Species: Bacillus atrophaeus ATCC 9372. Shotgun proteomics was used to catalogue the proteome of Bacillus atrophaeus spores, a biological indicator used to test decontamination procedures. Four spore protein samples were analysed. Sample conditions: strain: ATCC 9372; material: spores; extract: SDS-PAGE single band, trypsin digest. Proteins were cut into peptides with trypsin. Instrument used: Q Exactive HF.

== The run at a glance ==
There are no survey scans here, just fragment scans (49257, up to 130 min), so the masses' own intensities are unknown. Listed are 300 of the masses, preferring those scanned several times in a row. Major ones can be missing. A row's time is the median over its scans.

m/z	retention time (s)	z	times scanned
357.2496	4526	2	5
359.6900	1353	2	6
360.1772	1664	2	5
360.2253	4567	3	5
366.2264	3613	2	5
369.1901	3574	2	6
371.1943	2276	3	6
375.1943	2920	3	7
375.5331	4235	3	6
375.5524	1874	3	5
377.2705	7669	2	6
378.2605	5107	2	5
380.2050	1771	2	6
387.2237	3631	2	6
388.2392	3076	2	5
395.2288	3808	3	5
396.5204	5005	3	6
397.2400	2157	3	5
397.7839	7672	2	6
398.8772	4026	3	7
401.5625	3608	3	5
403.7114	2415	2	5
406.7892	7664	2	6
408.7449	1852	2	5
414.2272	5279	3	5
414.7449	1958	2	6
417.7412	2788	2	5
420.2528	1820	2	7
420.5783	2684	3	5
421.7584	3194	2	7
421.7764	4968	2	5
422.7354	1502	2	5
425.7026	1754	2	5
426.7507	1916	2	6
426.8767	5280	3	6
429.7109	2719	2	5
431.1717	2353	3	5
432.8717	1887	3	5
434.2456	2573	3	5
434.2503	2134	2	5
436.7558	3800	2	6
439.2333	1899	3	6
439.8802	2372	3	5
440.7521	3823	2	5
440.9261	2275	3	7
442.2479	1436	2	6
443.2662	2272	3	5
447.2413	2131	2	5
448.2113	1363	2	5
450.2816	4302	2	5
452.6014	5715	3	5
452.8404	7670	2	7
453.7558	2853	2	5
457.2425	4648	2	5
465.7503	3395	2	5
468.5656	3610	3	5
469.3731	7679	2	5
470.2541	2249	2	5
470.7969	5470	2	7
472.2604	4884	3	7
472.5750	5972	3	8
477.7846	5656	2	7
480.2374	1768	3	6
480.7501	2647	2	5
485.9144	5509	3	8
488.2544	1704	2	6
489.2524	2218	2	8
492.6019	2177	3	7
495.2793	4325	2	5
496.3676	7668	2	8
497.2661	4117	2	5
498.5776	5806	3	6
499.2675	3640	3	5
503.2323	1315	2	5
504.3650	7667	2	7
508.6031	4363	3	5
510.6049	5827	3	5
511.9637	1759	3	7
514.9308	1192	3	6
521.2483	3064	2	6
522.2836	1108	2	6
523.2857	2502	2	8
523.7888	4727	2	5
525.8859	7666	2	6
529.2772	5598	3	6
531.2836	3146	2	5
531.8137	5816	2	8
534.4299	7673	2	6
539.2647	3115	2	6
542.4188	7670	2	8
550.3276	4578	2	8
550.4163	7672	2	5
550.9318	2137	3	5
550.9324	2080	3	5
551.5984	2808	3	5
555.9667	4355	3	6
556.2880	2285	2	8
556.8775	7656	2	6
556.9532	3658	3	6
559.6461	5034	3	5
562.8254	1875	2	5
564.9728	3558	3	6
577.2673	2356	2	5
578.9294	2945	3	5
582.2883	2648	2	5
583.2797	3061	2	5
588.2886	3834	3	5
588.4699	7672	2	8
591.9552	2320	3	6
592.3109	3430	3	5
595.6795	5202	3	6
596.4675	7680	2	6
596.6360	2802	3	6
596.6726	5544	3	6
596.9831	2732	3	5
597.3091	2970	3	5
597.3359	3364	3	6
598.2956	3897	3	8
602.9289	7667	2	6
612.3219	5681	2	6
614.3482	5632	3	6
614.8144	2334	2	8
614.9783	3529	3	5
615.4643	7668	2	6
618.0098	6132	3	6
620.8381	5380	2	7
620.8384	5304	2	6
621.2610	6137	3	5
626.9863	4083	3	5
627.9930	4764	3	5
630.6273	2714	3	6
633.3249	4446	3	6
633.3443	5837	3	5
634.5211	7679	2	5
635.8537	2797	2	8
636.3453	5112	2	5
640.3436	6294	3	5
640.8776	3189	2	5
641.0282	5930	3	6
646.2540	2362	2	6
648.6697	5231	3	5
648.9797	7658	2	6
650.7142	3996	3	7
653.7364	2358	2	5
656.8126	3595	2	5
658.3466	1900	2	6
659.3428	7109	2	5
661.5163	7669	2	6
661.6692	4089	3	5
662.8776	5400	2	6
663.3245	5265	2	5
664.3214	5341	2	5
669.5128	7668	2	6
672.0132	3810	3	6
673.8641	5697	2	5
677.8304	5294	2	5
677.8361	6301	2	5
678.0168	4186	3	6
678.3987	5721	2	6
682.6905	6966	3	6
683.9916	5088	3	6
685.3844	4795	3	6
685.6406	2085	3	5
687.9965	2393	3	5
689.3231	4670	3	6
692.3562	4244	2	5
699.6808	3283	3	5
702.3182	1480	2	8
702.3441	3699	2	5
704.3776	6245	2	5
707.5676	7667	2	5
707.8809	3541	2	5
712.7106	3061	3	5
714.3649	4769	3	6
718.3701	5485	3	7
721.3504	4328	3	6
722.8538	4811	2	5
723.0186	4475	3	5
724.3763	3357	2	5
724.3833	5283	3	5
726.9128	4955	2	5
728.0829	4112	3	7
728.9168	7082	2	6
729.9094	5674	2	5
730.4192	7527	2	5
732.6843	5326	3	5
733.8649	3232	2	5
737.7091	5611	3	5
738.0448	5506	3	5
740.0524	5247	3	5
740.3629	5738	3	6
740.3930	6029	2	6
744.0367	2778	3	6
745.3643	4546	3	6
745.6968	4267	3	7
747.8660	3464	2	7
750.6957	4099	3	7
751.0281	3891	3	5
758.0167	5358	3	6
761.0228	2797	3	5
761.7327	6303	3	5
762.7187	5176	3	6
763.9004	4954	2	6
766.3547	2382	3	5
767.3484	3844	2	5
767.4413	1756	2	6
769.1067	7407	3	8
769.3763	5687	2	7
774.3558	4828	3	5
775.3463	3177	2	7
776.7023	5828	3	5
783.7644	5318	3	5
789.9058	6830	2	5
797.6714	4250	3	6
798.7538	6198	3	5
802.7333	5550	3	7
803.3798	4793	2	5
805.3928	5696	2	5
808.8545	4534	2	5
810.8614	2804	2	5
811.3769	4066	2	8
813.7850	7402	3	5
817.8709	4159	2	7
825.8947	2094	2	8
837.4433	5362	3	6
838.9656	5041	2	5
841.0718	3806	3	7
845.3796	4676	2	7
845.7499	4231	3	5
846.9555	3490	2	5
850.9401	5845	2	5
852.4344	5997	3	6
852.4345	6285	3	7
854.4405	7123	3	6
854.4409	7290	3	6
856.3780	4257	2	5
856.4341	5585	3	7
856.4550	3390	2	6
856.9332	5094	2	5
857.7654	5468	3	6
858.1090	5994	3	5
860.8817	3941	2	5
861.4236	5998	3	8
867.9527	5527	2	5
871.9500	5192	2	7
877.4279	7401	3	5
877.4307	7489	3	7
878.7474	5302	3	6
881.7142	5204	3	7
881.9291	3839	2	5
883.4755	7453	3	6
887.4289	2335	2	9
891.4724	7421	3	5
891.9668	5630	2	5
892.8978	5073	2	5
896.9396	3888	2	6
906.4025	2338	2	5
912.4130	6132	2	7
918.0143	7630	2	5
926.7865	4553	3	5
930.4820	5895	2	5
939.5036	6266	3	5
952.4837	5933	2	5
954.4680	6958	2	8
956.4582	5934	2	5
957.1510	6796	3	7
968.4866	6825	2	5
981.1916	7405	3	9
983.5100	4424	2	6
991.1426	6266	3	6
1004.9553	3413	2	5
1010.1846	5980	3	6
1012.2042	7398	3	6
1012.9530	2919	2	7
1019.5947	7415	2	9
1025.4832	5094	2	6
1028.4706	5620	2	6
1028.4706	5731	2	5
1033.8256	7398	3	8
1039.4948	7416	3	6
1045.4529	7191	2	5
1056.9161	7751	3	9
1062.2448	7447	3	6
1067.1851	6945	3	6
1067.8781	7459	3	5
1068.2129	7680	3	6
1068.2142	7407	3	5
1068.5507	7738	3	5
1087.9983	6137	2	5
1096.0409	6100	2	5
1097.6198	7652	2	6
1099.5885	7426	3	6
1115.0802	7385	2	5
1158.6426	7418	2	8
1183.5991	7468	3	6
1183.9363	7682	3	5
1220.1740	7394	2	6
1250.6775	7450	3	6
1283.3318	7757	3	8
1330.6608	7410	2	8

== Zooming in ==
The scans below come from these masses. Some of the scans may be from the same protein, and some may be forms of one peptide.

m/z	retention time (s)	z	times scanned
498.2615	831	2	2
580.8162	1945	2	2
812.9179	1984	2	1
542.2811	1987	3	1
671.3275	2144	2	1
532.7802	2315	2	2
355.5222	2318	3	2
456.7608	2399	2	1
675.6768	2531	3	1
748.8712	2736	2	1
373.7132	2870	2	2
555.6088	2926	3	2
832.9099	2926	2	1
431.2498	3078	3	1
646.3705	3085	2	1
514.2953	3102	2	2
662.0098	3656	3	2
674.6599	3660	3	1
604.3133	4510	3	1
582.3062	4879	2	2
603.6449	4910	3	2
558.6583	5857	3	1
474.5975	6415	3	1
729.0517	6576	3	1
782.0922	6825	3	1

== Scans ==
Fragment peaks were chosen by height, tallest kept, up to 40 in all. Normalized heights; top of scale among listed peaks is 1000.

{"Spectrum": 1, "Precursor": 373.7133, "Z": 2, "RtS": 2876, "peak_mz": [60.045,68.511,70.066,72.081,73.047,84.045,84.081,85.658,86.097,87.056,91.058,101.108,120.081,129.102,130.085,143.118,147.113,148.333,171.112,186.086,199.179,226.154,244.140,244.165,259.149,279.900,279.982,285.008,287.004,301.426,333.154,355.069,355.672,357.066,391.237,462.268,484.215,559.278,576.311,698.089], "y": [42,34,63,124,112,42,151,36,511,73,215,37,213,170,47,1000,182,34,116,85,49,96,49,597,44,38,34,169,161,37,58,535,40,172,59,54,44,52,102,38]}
Matches:
* GLNAFPK, confident, 99%
Marked peaks: 70.066 (imm P), 84.081 (imm K-NH3), 86.097 (imm L/I), 87.056 (imm N), 101.108 (imm K), 120.081 (imm F), 129.102 (y1-H2O), 130.085 (y1-NH3), 143.118 (a2), 147.113 (y1), 171.112 (b2), 186.086 (internal NA), 226.154 (y2-H2O), 244.165 (y2), 333.154 (internal NAF), 391.237 (y3), 462.268 (y4), 559.278 (y5-NH3), 576.311 (y5)

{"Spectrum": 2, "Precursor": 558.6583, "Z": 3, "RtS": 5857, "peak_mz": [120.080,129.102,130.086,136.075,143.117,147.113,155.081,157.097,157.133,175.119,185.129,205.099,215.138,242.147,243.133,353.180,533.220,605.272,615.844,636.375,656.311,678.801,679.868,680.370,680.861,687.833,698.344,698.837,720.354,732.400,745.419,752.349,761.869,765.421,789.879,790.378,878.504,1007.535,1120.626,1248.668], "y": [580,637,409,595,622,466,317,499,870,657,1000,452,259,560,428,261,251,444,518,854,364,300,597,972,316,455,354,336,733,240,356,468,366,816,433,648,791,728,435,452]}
Matches:
* LALQQLELEGYIKR, confident, 99%
Marked peaks: 136.075 (imm Y), 157.133 (a2), 175.119 (y1), 185.129 (b2), 215.138 (internal LE-CO), 242.147 (internal LQ), 243.133 (internal LE), 615.844 (y10-H2O 2+), 636.375 (y5), 679.868 (y11-H2O 2+), 680.370 (y11-NH3 2+), 745.419 (y12 2+), 765.421 (y6), 878.504 (y7), 1007.535 (y8), 1120.626 (y9), 1248.668 (y10)

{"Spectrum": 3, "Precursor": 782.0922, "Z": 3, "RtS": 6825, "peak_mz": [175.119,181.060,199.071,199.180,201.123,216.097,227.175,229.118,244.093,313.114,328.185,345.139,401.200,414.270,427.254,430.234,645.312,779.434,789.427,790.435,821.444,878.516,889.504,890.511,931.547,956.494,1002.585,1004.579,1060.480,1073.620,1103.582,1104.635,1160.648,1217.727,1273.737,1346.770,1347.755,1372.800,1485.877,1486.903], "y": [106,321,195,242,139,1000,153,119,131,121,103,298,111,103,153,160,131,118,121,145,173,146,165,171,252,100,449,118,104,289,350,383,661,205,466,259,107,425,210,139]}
Matches:
* SQNESVDVIVISAASELDVIKK, probable, 90%
Marked peaks: 199.071 (b2-NH3), 201.123 (internal IS), 216.097 (b2), 229.118 (internal LD), 244.093 (internal NE), 313.114 (b3-NH3), 328.185 (internal DVI), 401.200 (internal SVDV), 427.254 (internal VDVI), 931.547 (y8), 1002.585 (y9), 1073.620 (y10), 1160.648 (y11), 1273.737 (y12), 1372.800 (y13), 1485.877 (y14)

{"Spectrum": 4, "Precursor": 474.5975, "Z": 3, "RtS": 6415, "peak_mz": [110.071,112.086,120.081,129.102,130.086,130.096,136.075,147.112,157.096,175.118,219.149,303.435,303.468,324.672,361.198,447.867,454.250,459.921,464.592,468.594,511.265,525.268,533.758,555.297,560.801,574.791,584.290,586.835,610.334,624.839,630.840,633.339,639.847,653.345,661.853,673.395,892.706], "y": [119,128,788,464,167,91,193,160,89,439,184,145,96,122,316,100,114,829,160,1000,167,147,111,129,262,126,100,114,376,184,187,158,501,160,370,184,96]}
Matches: unassigned

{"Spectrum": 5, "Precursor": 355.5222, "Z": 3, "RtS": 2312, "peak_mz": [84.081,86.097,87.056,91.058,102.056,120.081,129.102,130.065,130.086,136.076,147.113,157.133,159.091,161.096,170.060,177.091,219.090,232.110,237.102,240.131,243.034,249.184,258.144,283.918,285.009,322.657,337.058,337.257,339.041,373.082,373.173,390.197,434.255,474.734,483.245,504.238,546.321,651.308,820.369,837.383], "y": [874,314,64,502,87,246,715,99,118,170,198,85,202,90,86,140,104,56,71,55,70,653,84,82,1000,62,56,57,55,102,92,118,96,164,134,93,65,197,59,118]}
Matches:
* VKWFNNEK, confident, 99%
Marked peaks: 84.081 (imm K-NH3), 87.056 (imm N), 102.056 (imm E), 120.081 (imm F), 129.102 (y1-H2O), 130.086 (y1-NH3), 147.113 (y1), 159.091 (imm W), 258.144 (y2-H2O), 373.173 (y3-NH3), 390.197 (y3), 474.734 (y7-NH3 2+), 483.245 (y7 2+), 504.238 (y4), 651.308 (y5), 837.383 (y6)

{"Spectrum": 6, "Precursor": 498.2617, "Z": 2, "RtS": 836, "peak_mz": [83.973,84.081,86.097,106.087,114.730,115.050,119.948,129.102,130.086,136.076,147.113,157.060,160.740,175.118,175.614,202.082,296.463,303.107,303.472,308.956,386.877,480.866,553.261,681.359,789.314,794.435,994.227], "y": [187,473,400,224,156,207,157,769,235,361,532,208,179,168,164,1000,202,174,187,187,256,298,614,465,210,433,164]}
Matches:
* SNLKENYK, confident, 99%
Marked peaks: 84.081 (imm K-NH3), 86.097 (imm L/I), 129.102 (y1-H2O), 130.086 (y1-NH3), 136.076 (imm Y), 147.113 (y1), 202.082 (b2), 553.261 (y4), 681.359 (y5), 794.435 (y6)

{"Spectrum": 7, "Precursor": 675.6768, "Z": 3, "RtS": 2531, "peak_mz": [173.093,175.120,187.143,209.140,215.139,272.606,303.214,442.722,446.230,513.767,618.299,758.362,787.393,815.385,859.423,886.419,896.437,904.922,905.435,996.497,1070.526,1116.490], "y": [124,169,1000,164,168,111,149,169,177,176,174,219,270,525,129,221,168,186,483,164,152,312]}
Matches:
* ATVEKGSNPAALAGPNTPSDK, probable, 90%
Marked peaks: 173.093 (b2), 442.722 (b9 2+), 446.230 (y4), 513.767 (b11 2+), 758.362 (y7), 787.393 (b8), 815.385 (y8), 886.419 (y9)

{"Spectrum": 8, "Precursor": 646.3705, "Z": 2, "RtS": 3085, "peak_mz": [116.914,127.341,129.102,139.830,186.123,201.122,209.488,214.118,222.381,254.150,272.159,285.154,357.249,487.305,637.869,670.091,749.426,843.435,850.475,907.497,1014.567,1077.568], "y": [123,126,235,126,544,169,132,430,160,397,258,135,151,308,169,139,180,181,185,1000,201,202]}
Matches:
* ISAIGTYVPSKR, confident, 99%
Marked peaks: 201.122 (b2), 254.150 (b3-H2O), 272.159 (b3), 749.426 (y6), 850.475 (y7), 907.497 (y8)

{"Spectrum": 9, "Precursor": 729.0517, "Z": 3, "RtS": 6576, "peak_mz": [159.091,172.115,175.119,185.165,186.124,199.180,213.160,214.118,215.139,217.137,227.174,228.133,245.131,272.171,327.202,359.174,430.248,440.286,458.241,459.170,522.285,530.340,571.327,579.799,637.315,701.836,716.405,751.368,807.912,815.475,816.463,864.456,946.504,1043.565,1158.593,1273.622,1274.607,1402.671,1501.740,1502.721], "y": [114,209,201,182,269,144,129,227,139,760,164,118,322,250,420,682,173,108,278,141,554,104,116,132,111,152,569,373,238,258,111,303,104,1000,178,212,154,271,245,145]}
Matches:
* MINVLIVEDDPMVGELNKR, confident, 99%
Marked peaks: 175.119 (y1), 185.165 (internal VL-CO), 186.124 (internal NV-CO), 199.180 (internal LI-CO), 213.160 (internal VL), 214.118 (internal NV), 217.137 (a2), 227.174 (internal LI), 228.133 (internal IN), 245.131 (b2), 327.202 (internal INV), 359.174 (b3), 430.248 (a4), 440.286 (internal INVL), 458.241 (b4), 459.170 (internal VEDD), 522.285 (y9 2+), 530.340 (y4), 571.327 (b5), 579.799 (y10 2+), 637.315 (y11 2+), 701.836 (y12 2+), 716.405 (y6), 751.368 (y13 2+), 807.912 (y14 2+), 815.475 (y7), 864.456 (y15 2+), 946.504 (y8), 1043.565 (y9), 1158.593 (y10), 1273.622 (y11), 1402.671 (y12), 1501.740 (y13)

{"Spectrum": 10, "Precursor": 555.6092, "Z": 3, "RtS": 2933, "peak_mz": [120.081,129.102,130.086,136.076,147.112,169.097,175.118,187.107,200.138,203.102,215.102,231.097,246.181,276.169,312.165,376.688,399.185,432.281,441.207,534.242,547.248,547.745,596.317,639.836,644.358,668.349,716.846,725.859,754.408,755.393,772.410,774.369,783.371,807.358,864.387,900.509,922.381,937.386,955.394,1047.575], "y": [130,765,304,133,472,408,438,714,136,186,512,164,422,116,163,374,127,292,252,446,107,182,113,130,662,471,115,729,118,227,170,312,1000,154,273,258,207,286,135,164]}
Matches:
* VDDGSGSFKQPDSVVK, confident, 99%
Marked peaks: 120.081 (imm F), 129.102 (y1-H2O), 130.086 (y1-NH3), 147.112 (y1), 187.107 (a2), 215.102 (b2), 246.181 (y2), 276.169 (internal FK), 399.185 (internal PDSV), 432.281 (y4), 596.317 (y11 2+), 639.836 (y12 2+), 644.358 (y6), 668.349 (y13 2+), 716.846 (y14-H2O 2+), 725.859 (y14 2+), 754.408 (y7-H2O), 755.393 (y7-NH3), 772.410 (y7), 774.369 (y15-H2O 2+), 783.371 (y15 2+), 900.509 (y8), 1047.575 (y9)

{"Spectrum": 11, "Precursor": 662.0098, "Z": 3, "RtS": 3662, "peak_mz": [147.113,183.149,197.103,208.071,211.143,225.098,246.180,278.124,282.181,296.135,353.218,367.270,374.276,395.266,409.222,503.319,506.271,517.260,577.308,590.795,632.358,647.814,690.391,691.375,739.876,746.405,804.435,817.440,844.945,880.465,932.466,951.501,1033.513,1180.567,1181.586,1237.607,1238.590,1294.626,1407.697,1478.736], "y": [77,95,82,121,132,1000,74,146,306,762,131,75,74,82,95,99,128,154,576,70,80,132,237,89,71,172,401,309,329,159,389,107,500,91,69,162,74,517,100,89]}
Matches:
* SHAPLAIGGFTDANEEKVK, confident, 99%
Marked peaks: 147.113 (y1), 183.149 (internal PL-CO), 197.103 (a2), 211.143 (internal PL), 225.098 (b2), 246.180 (y2), 278.124 (b3-H2O), 282.181 (internal APL), 296.135 (b3), 353.218 (internal APLA), 374.276 (y3), 395.266 (internal PLAI), 409.222 (y7 2+), 503.319 (y4), 506.271 (b5), 517.260 (y9 2+), 577.308 (b6), 590.795 (y10 2+), 632.358 (y5), 647.814 (y12 2+), 690.391 (b7), 739.876 (y14 2+), 746.405 (y6), 804.435 (b9), 817.440 (y7), 844.945 (y16 2+), 880.465 (y17 2+), 932.466 (y8), 951.501 (b10), 1033.513 (y9), 1237.607 (y11), 1294.626 (y12), 1407.697 (y13), 1478.736 (y14)

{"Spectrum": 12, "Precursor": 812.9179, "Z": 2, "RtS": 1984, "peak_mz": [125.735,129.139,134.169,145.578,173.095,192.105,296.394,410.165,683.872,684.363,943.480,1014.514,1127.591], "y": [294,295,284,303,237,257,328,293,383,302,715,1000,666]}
Matches:
* GSNPAALAGPNTPSDKK, probable, 90%
Marked peaks: 410.165 (b5-NH3), 683.872 (y14 2+), 943.480 (y9), 1014.514 (y10), 1127.591 (y11)

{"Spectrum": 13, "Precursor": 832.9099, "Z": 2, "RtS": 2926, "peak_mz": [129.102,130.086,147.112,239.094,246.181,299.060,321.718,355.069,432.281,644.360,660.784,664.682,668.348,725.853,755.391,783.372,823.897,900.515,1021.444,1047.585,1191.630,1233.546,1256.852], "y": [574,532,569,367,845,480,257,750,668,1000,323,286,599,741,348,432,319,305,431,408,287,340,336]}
Same neutral mass as scan 10, at another charge and at about the same time. Recurring here: scan 10's y2, y4, y6, y8, y9, y13 2+, y14 2+ and y15 2+.
Matches:
* VDDGSGSFKQPDSVVK, confident, 99%
Marked peaks: 129.102 (y1-H2O), 130.086 (y1-NH3), 147.112 (y1), 246.181 (y2), 432.281 (y4), 644.360 (y6), 660.784 (b13 2+), 668.348 (y13 2+), 725.853 (y14 2+), 755.391 (y7-NH3), 783.372 (y15 2+), 823.897 (p-H2O 2+), 900.515 (y8), 1021.444 (b10), 1047.585 (y9), 1191.630 (y11), 1233.546 (b12)

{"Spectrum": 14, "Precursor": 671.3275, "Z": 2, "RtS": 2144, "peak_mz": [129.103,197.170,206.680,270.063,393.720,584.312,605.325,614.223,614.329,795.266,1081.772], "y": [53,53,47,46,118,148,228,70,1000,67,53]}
Matches: unassigned

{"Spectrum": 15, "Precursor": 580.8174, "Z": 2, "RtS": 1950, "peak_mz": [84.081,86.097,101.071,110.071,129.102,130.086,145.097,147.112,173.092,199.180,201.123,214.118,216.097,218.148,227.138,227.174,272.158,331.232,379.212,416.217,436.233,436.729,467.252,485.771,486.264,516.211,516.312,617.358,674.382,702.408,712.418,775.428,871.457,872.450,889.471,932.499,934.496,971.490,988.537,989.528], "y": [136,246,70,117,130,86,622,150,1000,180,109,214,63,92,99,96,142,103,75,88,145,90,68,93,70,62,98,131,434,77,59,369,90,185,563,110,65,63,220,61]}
Matches:
* TAVNTGTGQLAK, confident, 99%
Marked peaks: 84.081 (imm K-NH3), 86.097 (imm L/I), 101.071 (imm Q), 129.102 (y1-H2O), 130.086 (y1-NH3), 145.097 (a2), 147.112 (y1), 173.092 (b2), 201.123 (y2-NH3), 214.118 (internal VN), 216.097 (internal NT), 218.148 (y2), 272.158 (b3), 331.232 (y3), 379.212 (y8-H2O 2+), 436.233 (y9-H2O 2+), 436.729 (y9-NH3 2+), 485.771 (y10-H2O 2+), 486.264 (y10-NH3 2+), 516.312 (y5), 617.358 (y6), 674.382 (y7), 775.428 (y8), 871.457 (y9-H2O), 872.450 (y9-NH3), 889.471 (y9), 988.537 (y10)

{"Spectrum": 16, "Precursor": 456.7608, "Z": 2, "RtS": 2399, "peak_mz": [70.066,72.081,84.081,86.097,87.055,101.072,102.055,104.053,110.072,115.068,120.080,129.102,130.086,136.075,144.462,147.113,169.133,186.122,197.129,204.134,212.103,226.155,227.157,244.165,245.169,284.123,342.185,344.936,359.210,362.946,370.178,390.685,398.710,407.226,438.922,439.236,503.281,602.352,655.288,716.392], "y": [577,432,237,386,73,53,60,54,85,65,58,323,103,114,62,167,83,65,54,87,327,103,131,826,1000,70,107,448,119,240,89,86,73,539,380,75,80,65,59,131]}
Matches:
* VPNVEVAGK, confident, 99%
Marked peaks: 70.066 (imm P), 72.081 (imm V), 84.081 (imm K-NH3), 87.055 (imm N), 102.055 (imm E), 129.102 (y1-H2O), 130.086 (y1-NH3), 147.113 (y1), 169.133 (a2), 186.122 (y2-H2O), 197.129 (b2), 204.134 (y2), 398.710 (y8-NH3 2+), 407.226 (y8 2+), 503.281 (y5), 602.352 (y6), 716.392 (y7)

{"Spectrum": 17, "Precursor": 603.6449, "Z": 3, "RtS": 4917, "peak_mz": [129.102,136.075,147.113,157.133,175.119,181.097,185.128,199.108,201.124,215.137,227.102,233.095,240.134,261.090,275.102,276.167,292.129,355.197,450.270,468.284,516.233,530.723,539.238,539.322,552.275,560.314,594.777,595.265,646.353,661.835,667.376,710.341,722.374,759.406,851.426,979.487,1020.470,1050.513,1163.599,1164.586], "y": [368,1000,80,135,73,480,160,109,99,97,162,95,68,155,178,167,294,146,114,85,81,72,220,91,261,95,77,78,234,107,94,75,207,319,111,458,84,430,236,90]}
Matches:
* YQPEKLAGAEGLFETR, confident, 99%
Marked peaks: 136.075 (imm Y), 157.133 (internal LA-CO), 175.119 (y1), 185.128 (internal LA), 199.108 (internal PE-CO), 227.102 (internal PE), 275.102 (b2-NH3), 276.167 (y2), 292.129 (b2), 355.197 (internal PEK), 468.284 (internal PEKL), 539.322 (internal PEKLA), 552.275 (y4), 646.353 (y12 2+), 722.374 (y6), 759.406 (b6), 851.426 (y7), 979.487 (y9), 1050.513 (y10), 1163.599 (y11)

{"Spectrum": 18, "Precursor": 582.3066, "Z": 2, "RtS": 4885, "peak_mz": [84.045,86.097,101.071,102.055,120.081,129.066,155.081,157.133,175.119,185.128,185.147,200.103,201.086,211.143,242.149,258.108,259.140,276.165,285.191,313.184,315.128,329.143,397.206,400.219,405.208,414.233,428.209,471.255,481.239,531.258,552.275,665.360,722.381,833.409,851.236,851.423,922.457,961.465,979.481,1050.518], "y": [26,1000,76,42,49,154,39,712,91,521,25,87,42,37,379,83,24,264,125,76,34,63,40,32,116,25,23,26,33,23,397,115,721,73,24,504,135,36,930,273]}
Compared with scan 17, the neutral mass is about 645.31 Da lighter. Recurring here: scan 17's y1, y2, y4, y6, y7, y9 and y10.
Matches:
* LAGAEGLFETR, confident, 99%
Marked peaks: 84.045 (imm E-H2O), 86.097 (imm L/I), 101.071 (internal AG-CO), 102.055 (imm E), 120.081 (imm F), 129.066 (internal AG), 157.133 (a2), 175.119 (y1), 185.128 (b2), 200.103 (internal AGA), 201.086 (internal AE), 242.149 (b3), 258.108 (internal GAE), 259.140 (y2-NH3), 276.165 (y2), 285.191 (a4), 313.184 (b4), 315.128 (internal GAEG), 329.143 (internal AGAE), 405.208 (y3), 481.239 (b6-H2O), 552.275 (y4), 665.360 (y5), 722.381 (y6), 833.409 (y7-H2O), 851.423 (y7), 922.457 (y8), 961.465 (y9-H2O), 979.481 (y9), 1050.518 (y10)

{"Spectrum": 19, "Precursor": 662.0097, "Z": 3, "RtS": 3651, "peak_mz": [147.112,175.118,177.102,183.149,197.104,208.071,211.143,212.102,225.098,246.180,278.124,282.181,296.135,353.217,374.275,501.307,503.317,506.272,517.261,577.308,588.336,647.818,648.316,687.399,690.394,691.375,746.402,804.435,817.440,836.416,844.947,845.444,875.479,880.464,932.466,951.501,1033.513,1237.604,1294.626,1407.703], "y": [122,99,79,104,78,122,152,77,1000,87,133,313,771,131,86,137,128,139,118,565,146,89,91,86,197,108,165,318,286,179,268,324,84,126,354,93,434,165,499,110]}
Same precursor as scan 11 and at about the same time. Recurring here: scan 11's y9, y9 2+, y11, y12, y12 2+, y13, y16 2+ and y17 2+.
Matches:
* SHAPLAIGGFTDANEEKVK, confident, 99%
Marked peaks: 147.112 (y1), 183.149 (internal PL-CO), 197.104 (a2), 211.143 (internal PL), 225.098 (b2), 246.180 (y2), 278.124 (b3-H2O), 282.181 (internal APL), 296.135 (b3), 353.217 (internal APLA), 374.275 (y3), 503.317 (y4), 506.272 (b5), 517.261 (y9 2+), 577.308 (b6), 647.818 (y12 2+), 648.316 (y12 2+ 13C), 690.394 (b7), 746.402 (y6), 804.435 (b9), 817.440 (y7), 844.947 (y16 2+), 845.444 (y16 2+ 13C), 880.464 (y17 2+), 932.466 (y8), 951.501 (b10), 1033.513 (y9), 1237.604 (y11), 1294.626 (y12), 1407.703 (y13)

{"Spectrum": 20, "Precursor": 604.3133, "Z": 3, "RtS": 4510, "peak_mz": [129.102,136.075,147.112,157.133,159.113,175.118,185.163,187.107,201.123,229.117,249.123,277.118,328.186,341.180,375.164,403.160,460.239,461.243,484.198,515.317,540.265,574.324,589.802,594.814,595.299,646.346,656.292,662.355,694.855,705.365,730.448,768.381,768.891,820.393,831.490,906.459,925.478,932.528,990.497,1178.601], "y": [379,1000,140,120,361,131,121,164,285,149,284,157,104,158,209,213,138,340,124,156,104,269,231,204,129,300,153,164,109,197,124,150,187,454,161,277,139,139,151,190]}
Matches:
* EGAYVIDMTTSKPSLAK, probable, 90%
Marked peaks: 129.102 (y1-H2O), 136.075 (imm Y), 147.112 (y1), 201.123 (y2-NH3), 328.186 (internal VID), 403.160 (b4-H2O), 515.317 (y5), 589.802 (y11 2+), 646.346 (y12 2+), 730.448 (y7), 768.891 (y14-NH3 2+), 831.490 (y8), 932.528 (y9), 1178.601 (y11)

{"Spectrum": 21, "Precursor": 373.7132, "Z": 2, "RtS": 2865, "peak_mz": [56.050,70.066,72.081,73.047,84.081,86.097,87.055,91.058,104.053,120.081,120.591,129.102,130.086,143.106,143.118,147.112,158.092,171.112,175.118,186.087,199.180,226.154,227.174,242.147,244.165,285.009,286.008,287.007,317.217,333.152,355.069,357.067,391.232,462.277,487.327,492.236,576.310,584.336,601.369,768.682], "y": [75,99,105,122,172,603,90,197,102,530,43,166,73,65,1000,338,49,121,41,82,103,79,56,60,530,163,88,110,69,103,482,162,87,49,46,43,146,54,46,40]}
The same precursor as scan 1 and at about the same time. The peaks in common include scan 1's b2, y1, y2, y3 and y5.
Matches:
* GLNAFPK, confident, 99%
Marked peaks: 70.066 (imm P), 84.081 (imm K-NH3), 86.097 (imm L/I), 87.055 (imm N), 120.081 (imm F), 129.102 (y1-H2O), 130.086 (y1-NH3), 143.118 (a2), 147.112 (y1), 158.092 (internal NA-CO), 171.112 (b2), 186.087 (internal NA), 226.154 (y2-H2O), 244.165 (y2), 333.152 (internal NAF), 391.232 (y3), 576.310 (y5)

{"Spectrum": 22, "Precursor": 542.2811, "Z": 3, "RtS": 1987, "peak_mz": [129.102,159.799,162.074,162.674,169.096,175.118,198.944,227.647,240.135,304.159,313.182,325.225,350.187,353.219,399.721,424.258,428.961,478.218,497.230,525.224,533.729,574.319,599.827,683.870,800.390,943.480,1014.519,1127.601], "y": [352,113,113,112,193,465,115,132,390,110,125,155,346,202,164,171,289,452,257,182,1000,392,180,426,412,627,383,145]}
Same neutral mass as scan 12, in a different charge state and at about the same time. The peaks in common include that scan's y9, y10, y11 and y14 2+.
Matches:
* GSNPAALAGPNTPSDKK, probable, 90%
Marked peaks: 129.102 (y1-H2O), 240.135 (internal PAA), 353.219 (internal PAAL), 424.258 (internal PAALA), 574.319 (y5), 599.827 (y12 2+), 683.870 (y14 2+), 943.480 (y9), 1014.519 (y10), 1127.601 (y11)

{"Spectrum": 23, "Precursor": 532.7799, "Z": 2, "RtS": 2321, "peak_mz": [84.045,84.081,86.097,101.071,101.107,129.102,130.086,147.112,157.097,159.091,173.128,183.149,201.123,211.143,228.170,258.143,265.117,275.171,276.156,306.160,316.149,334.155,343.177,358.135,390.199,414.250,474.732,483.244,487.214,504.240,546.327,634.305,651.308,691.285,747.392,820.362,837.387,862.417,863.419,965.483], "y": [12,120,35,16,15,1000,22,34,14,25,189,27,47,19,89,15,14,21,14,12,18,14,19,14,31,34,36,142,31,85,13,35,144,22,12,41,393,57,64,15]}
Same neutral mass as scan 5, in a different charge state and at about the same time. The peaks in common include that scan's y1, y3, y4, y5, y6 and y7 2+.
Matches:
* VKWFNNEK, confident, 99%
Marked peaks: 84.045 (imm E-H2O), 84.081 (imm K-NH3), 101.107 (imm K), 129.102 (y1-H2O), 130.086 (y1-NH3), 147.112 (y1), 159.091 (imm W), 211.143 (b2-NH3), 228.170 (b2), 258.143 (y2-H2O), 276.156 (y2), 358.135 (internal NNE), 390.199 (y3), 414.250 (b3), 474.732 (y7-NH3 2+), 483.244 (y7 2+), 487.214 (y4-NH3), 504.240 (y4), 651.308 (y5), 820.362 (y6-NH3), 837.387 (y6), 965.483 (y7)
Further peaks fit a co-eluting peptide: TVDITEEGAK (2+, m/z 531.77): 201.123 (b2), 275.171 (y3), 316.149 (b3), 634.305 (y6), 747.392 (y7), 862.417 (y8)

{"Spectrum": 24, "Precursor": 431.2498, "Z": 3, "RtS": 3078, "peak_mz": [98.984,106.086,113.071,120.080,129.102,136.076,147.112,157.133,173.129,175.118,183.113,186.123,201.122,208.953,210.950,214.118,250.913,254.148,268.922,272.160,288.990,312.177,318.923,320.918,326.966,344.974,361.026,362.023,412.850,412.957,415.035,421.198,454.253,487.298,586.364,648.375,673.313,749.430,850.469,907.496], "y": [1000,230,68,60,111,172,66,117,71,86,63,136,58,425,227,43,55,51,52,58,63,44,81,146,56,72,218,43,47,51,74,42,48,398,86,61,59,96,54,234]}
Same neutral mass as scan 8, at another charge and at about the same time. Shared peaks include scan 8's b2, b3, y6, y7 and y8.
Matches:
* ISAIGTYVPSKR, confident, 99%
Marked peaks: 136.076 (imm Y), 173.129 (a2), 175.118 (y1), 183.113 (b2-H2O), 201.122 (b2), 254.148 (b3-H2O), 272.160 (b3), 454.253 (y8 2+), 487.298 (y4), 586.364 (y5), 749.430 (y6), 850.469 (y7), 907.496 (y8)

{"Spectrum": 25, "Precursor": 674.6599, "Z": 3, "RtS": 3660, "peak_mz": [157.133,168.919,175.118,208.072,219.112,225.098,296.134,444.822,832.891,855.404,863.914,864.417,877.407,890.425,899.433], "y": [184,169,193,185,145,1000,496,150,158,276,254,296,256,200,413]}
Matches:
* SHAPLAIGGFTDANEEKVK, carrying a calcium ion in place of two protons (+37.947 Da) at an undetermined site, possible, 40%
* none of these, possible, 60%
Marked peaks: 225.098 (b2), 296.134 (b3), 855.404 (y16-NH3 2+), 863.914 (y16 2+), 864.417 (y16 2+ 13C), 890.425 (y17-H2O 2+), 899.433 (y17 2+)

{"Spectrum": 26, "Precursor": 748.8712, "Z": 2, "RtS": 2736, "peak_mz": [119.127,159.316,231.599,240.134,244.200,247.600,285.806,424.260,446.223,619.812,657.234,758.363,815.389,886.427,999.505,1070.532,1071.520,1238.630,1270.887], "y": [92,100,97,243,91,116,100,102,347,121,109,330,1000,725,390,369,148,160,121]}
Relative to scan 12, this peptide measures about 128.09 Da lighter. Moved by the same mass, divided by the ion's charge: that scan's y9 to 815.389 (y8 here), y10 to 886.427 (y9 here), y11 to 999.505 (y10 here), y14 2+ to 619.812 (y13 2+ here).
Matches:
* GSNPAALAGPNTPSDK, probable, 90%
Marked peaks: 240.134 (internal PAA), 446.223 (y4), 619.812 (y13 2+), 758.363 (y7), 815.389 (y8), 886.427 (y9), 999.505 (y10), 1070.532 (y11), 1238.630 (y13)

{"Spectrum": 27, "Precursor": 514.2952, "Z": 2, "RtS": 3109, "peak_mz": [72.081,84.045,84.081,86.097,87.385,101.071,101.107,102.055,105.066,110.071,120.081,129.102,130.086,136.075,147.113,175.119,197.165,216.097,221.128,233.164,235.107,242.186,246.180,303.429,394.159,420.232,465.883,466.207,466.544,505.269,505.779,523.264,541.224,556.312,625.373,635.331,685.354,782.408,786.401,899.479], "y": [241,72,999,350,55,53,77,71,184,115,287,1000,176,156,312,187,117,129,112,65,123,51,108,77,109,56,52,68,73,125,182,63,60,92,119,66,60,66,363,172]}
Matches:
* KLTEYFVK, confident, 99%
Marked peaks: 72.081 (imm V), 84.045 (imm E-H2O), 84.081 (imm K-NH3), 86.097 (imm L/I), 101.107 (a1), 102.055 (imm E), 120.081 (imm F), 129.102 (y1-H2O), 130.086 (y1-NH3), 136.075 (imm Y), 147.113 (y1), 242.186 (b2), 246.180 (y2), 394.159 (internal TEY), 505.779 (p-NH3 2+), 541.224 (internal TEYF), 556.312 (y4), 635.331 (b5), 685.354 (y5), 782.408 (b6), 786.401 (y6), 899.479 (y7)

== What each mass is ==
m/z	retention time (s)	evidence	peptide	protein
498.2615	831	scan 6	SNLKENYK	Stage V sporulation protein AC (A0ABM5LYG8)
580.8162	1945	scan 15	TAVNTGTGQLAK	Peptidoglycan glycosyltransferase (Penicillin-binding proteins 1A and 1B) (A0ABN3ZBA4)
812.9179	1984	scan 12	GSNPAALAGPNTPSDKK	Peptidoglycan glycosyltransferase (Penicillin-binding proteins 1A and 1B) (A0ABN3ZBA4)
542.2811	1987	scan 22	GSNPAALAGPNTPSDKK	Peptidoglycan glycosyltransferase (Penicillin-binding proteins 1A and 1B) (A0ABN3ZBA4)
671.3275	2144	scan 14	not assigned	-
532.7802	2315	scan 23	VKWFNNEK	RNA-helicase co-factor (A0ABM5LXX8)
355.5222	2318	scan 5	VKWFNNEK	RNA-helicase co-factor (A0ABM5LXX8)
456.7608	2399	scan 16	VPNVEVAGK	Peptidoglycan glycosyltransferase (Penicillin-binding proteins 1A and 1B) (A0ABN3ZBA4)
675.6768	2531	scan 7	ATVEKGSNPAALAGPNTPSDK	Peptidoglycan glycosyltransferase (Penicillin-binding proteins 1A and 1B) (A0ABN3ZBA4)
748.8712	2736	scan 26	GSNPAALAGPNTPSDK	Peptidoglycan glycosyltransferase (Penicillin-binding proteins 1A and 1B) (A0ABN3ZBA4)
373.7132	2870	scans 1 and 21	GLNAFPK	YthA (A0ABM5M0K8)
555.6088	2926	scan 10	VDDGSGSFKQPDSVVK	Peptidoglycan glycosyltransferase (Penicillin-binding proteins 1A and 1B) (A0ABN3ZBA4)
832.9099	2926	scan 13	VDDGSGSFKQPDSVVK	Peptidoglycan glycosyltransferase (Penicillin-binding proteins 1A and 1B) (A0ABN3ZBA4)
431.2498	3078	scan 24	ISAIGTYVPSKR	fabH
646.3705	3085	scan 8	ISAIGTYVPSKR	fabH
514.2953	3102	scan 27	KLTEYFVK	Peptidoglycan glycosyltransferase (Penicillin-binding proteins 1A and 1B) (A0ABN3ZBA4)
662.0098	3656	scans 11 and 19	SHAPLAIGGFTDANEEKVK	YthA (A0ABM5M0K8)
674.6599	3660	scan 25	SHAPLAIGGFTDANEEKVK with a calcium ion in place of two protons (+37.947 Da) (unlocalised) (only a guess)	YthA (A0ABM5M0K8), if the peptide is right
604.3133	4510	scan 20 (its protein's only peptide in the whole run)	EGAYVIDMTTSKPSLAK	Beta-hydroxyacid dehydrogenase (A0ABN3Z7Z6) (rests on one peptide)
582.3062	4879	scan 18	LAGAEGLFETR	YthA (A0ABM5M0K8)
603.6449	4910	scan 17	YQPEKLAGAEGLFETR	YthA (A0ABM5M0K8)
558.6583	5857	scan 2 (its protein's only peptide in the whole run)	LALQQLELEGYIKR	GntR family transcriptional regulator (A0ABM5M402) (rests on one peptide)
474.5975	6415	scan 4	not assigned	-
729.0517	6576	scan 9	MINVLIVEDDPMVGELNKR	Two-component response regulator (A0ABN3ZC98)
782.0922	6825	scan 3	SQNESVDVIVISAASELDVIKK	Two-component response regulator (A0ABN3ZC98)

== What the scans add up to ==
- Scans 1, 11, 17, 18, 19 and 21: 4 peptides of YthA (BATR1942_13150, A0ABM5M0K8). These scans cover residues 248-282 and 305-311 of its 443 residues. Scan 25 may belong here too.
- Scans 3 and 9: 2 peptides of Two-component response regulator (BATR1942_13615, A0ABN3ZC98). These scans cover residues 1-19 and 71-92 of its 235 residues.
- Scans 7, 10, 12, 13, 15, 16, 22, 26 and 27: 7 peptides of Peptidoglycan glycosyltransferase (Penicillin-binding proteins 1A and 1B) (BATR1942_09020, A0ABN3ZBA4). These scans cover residues 558-578 and 649-693 of its 917 residues.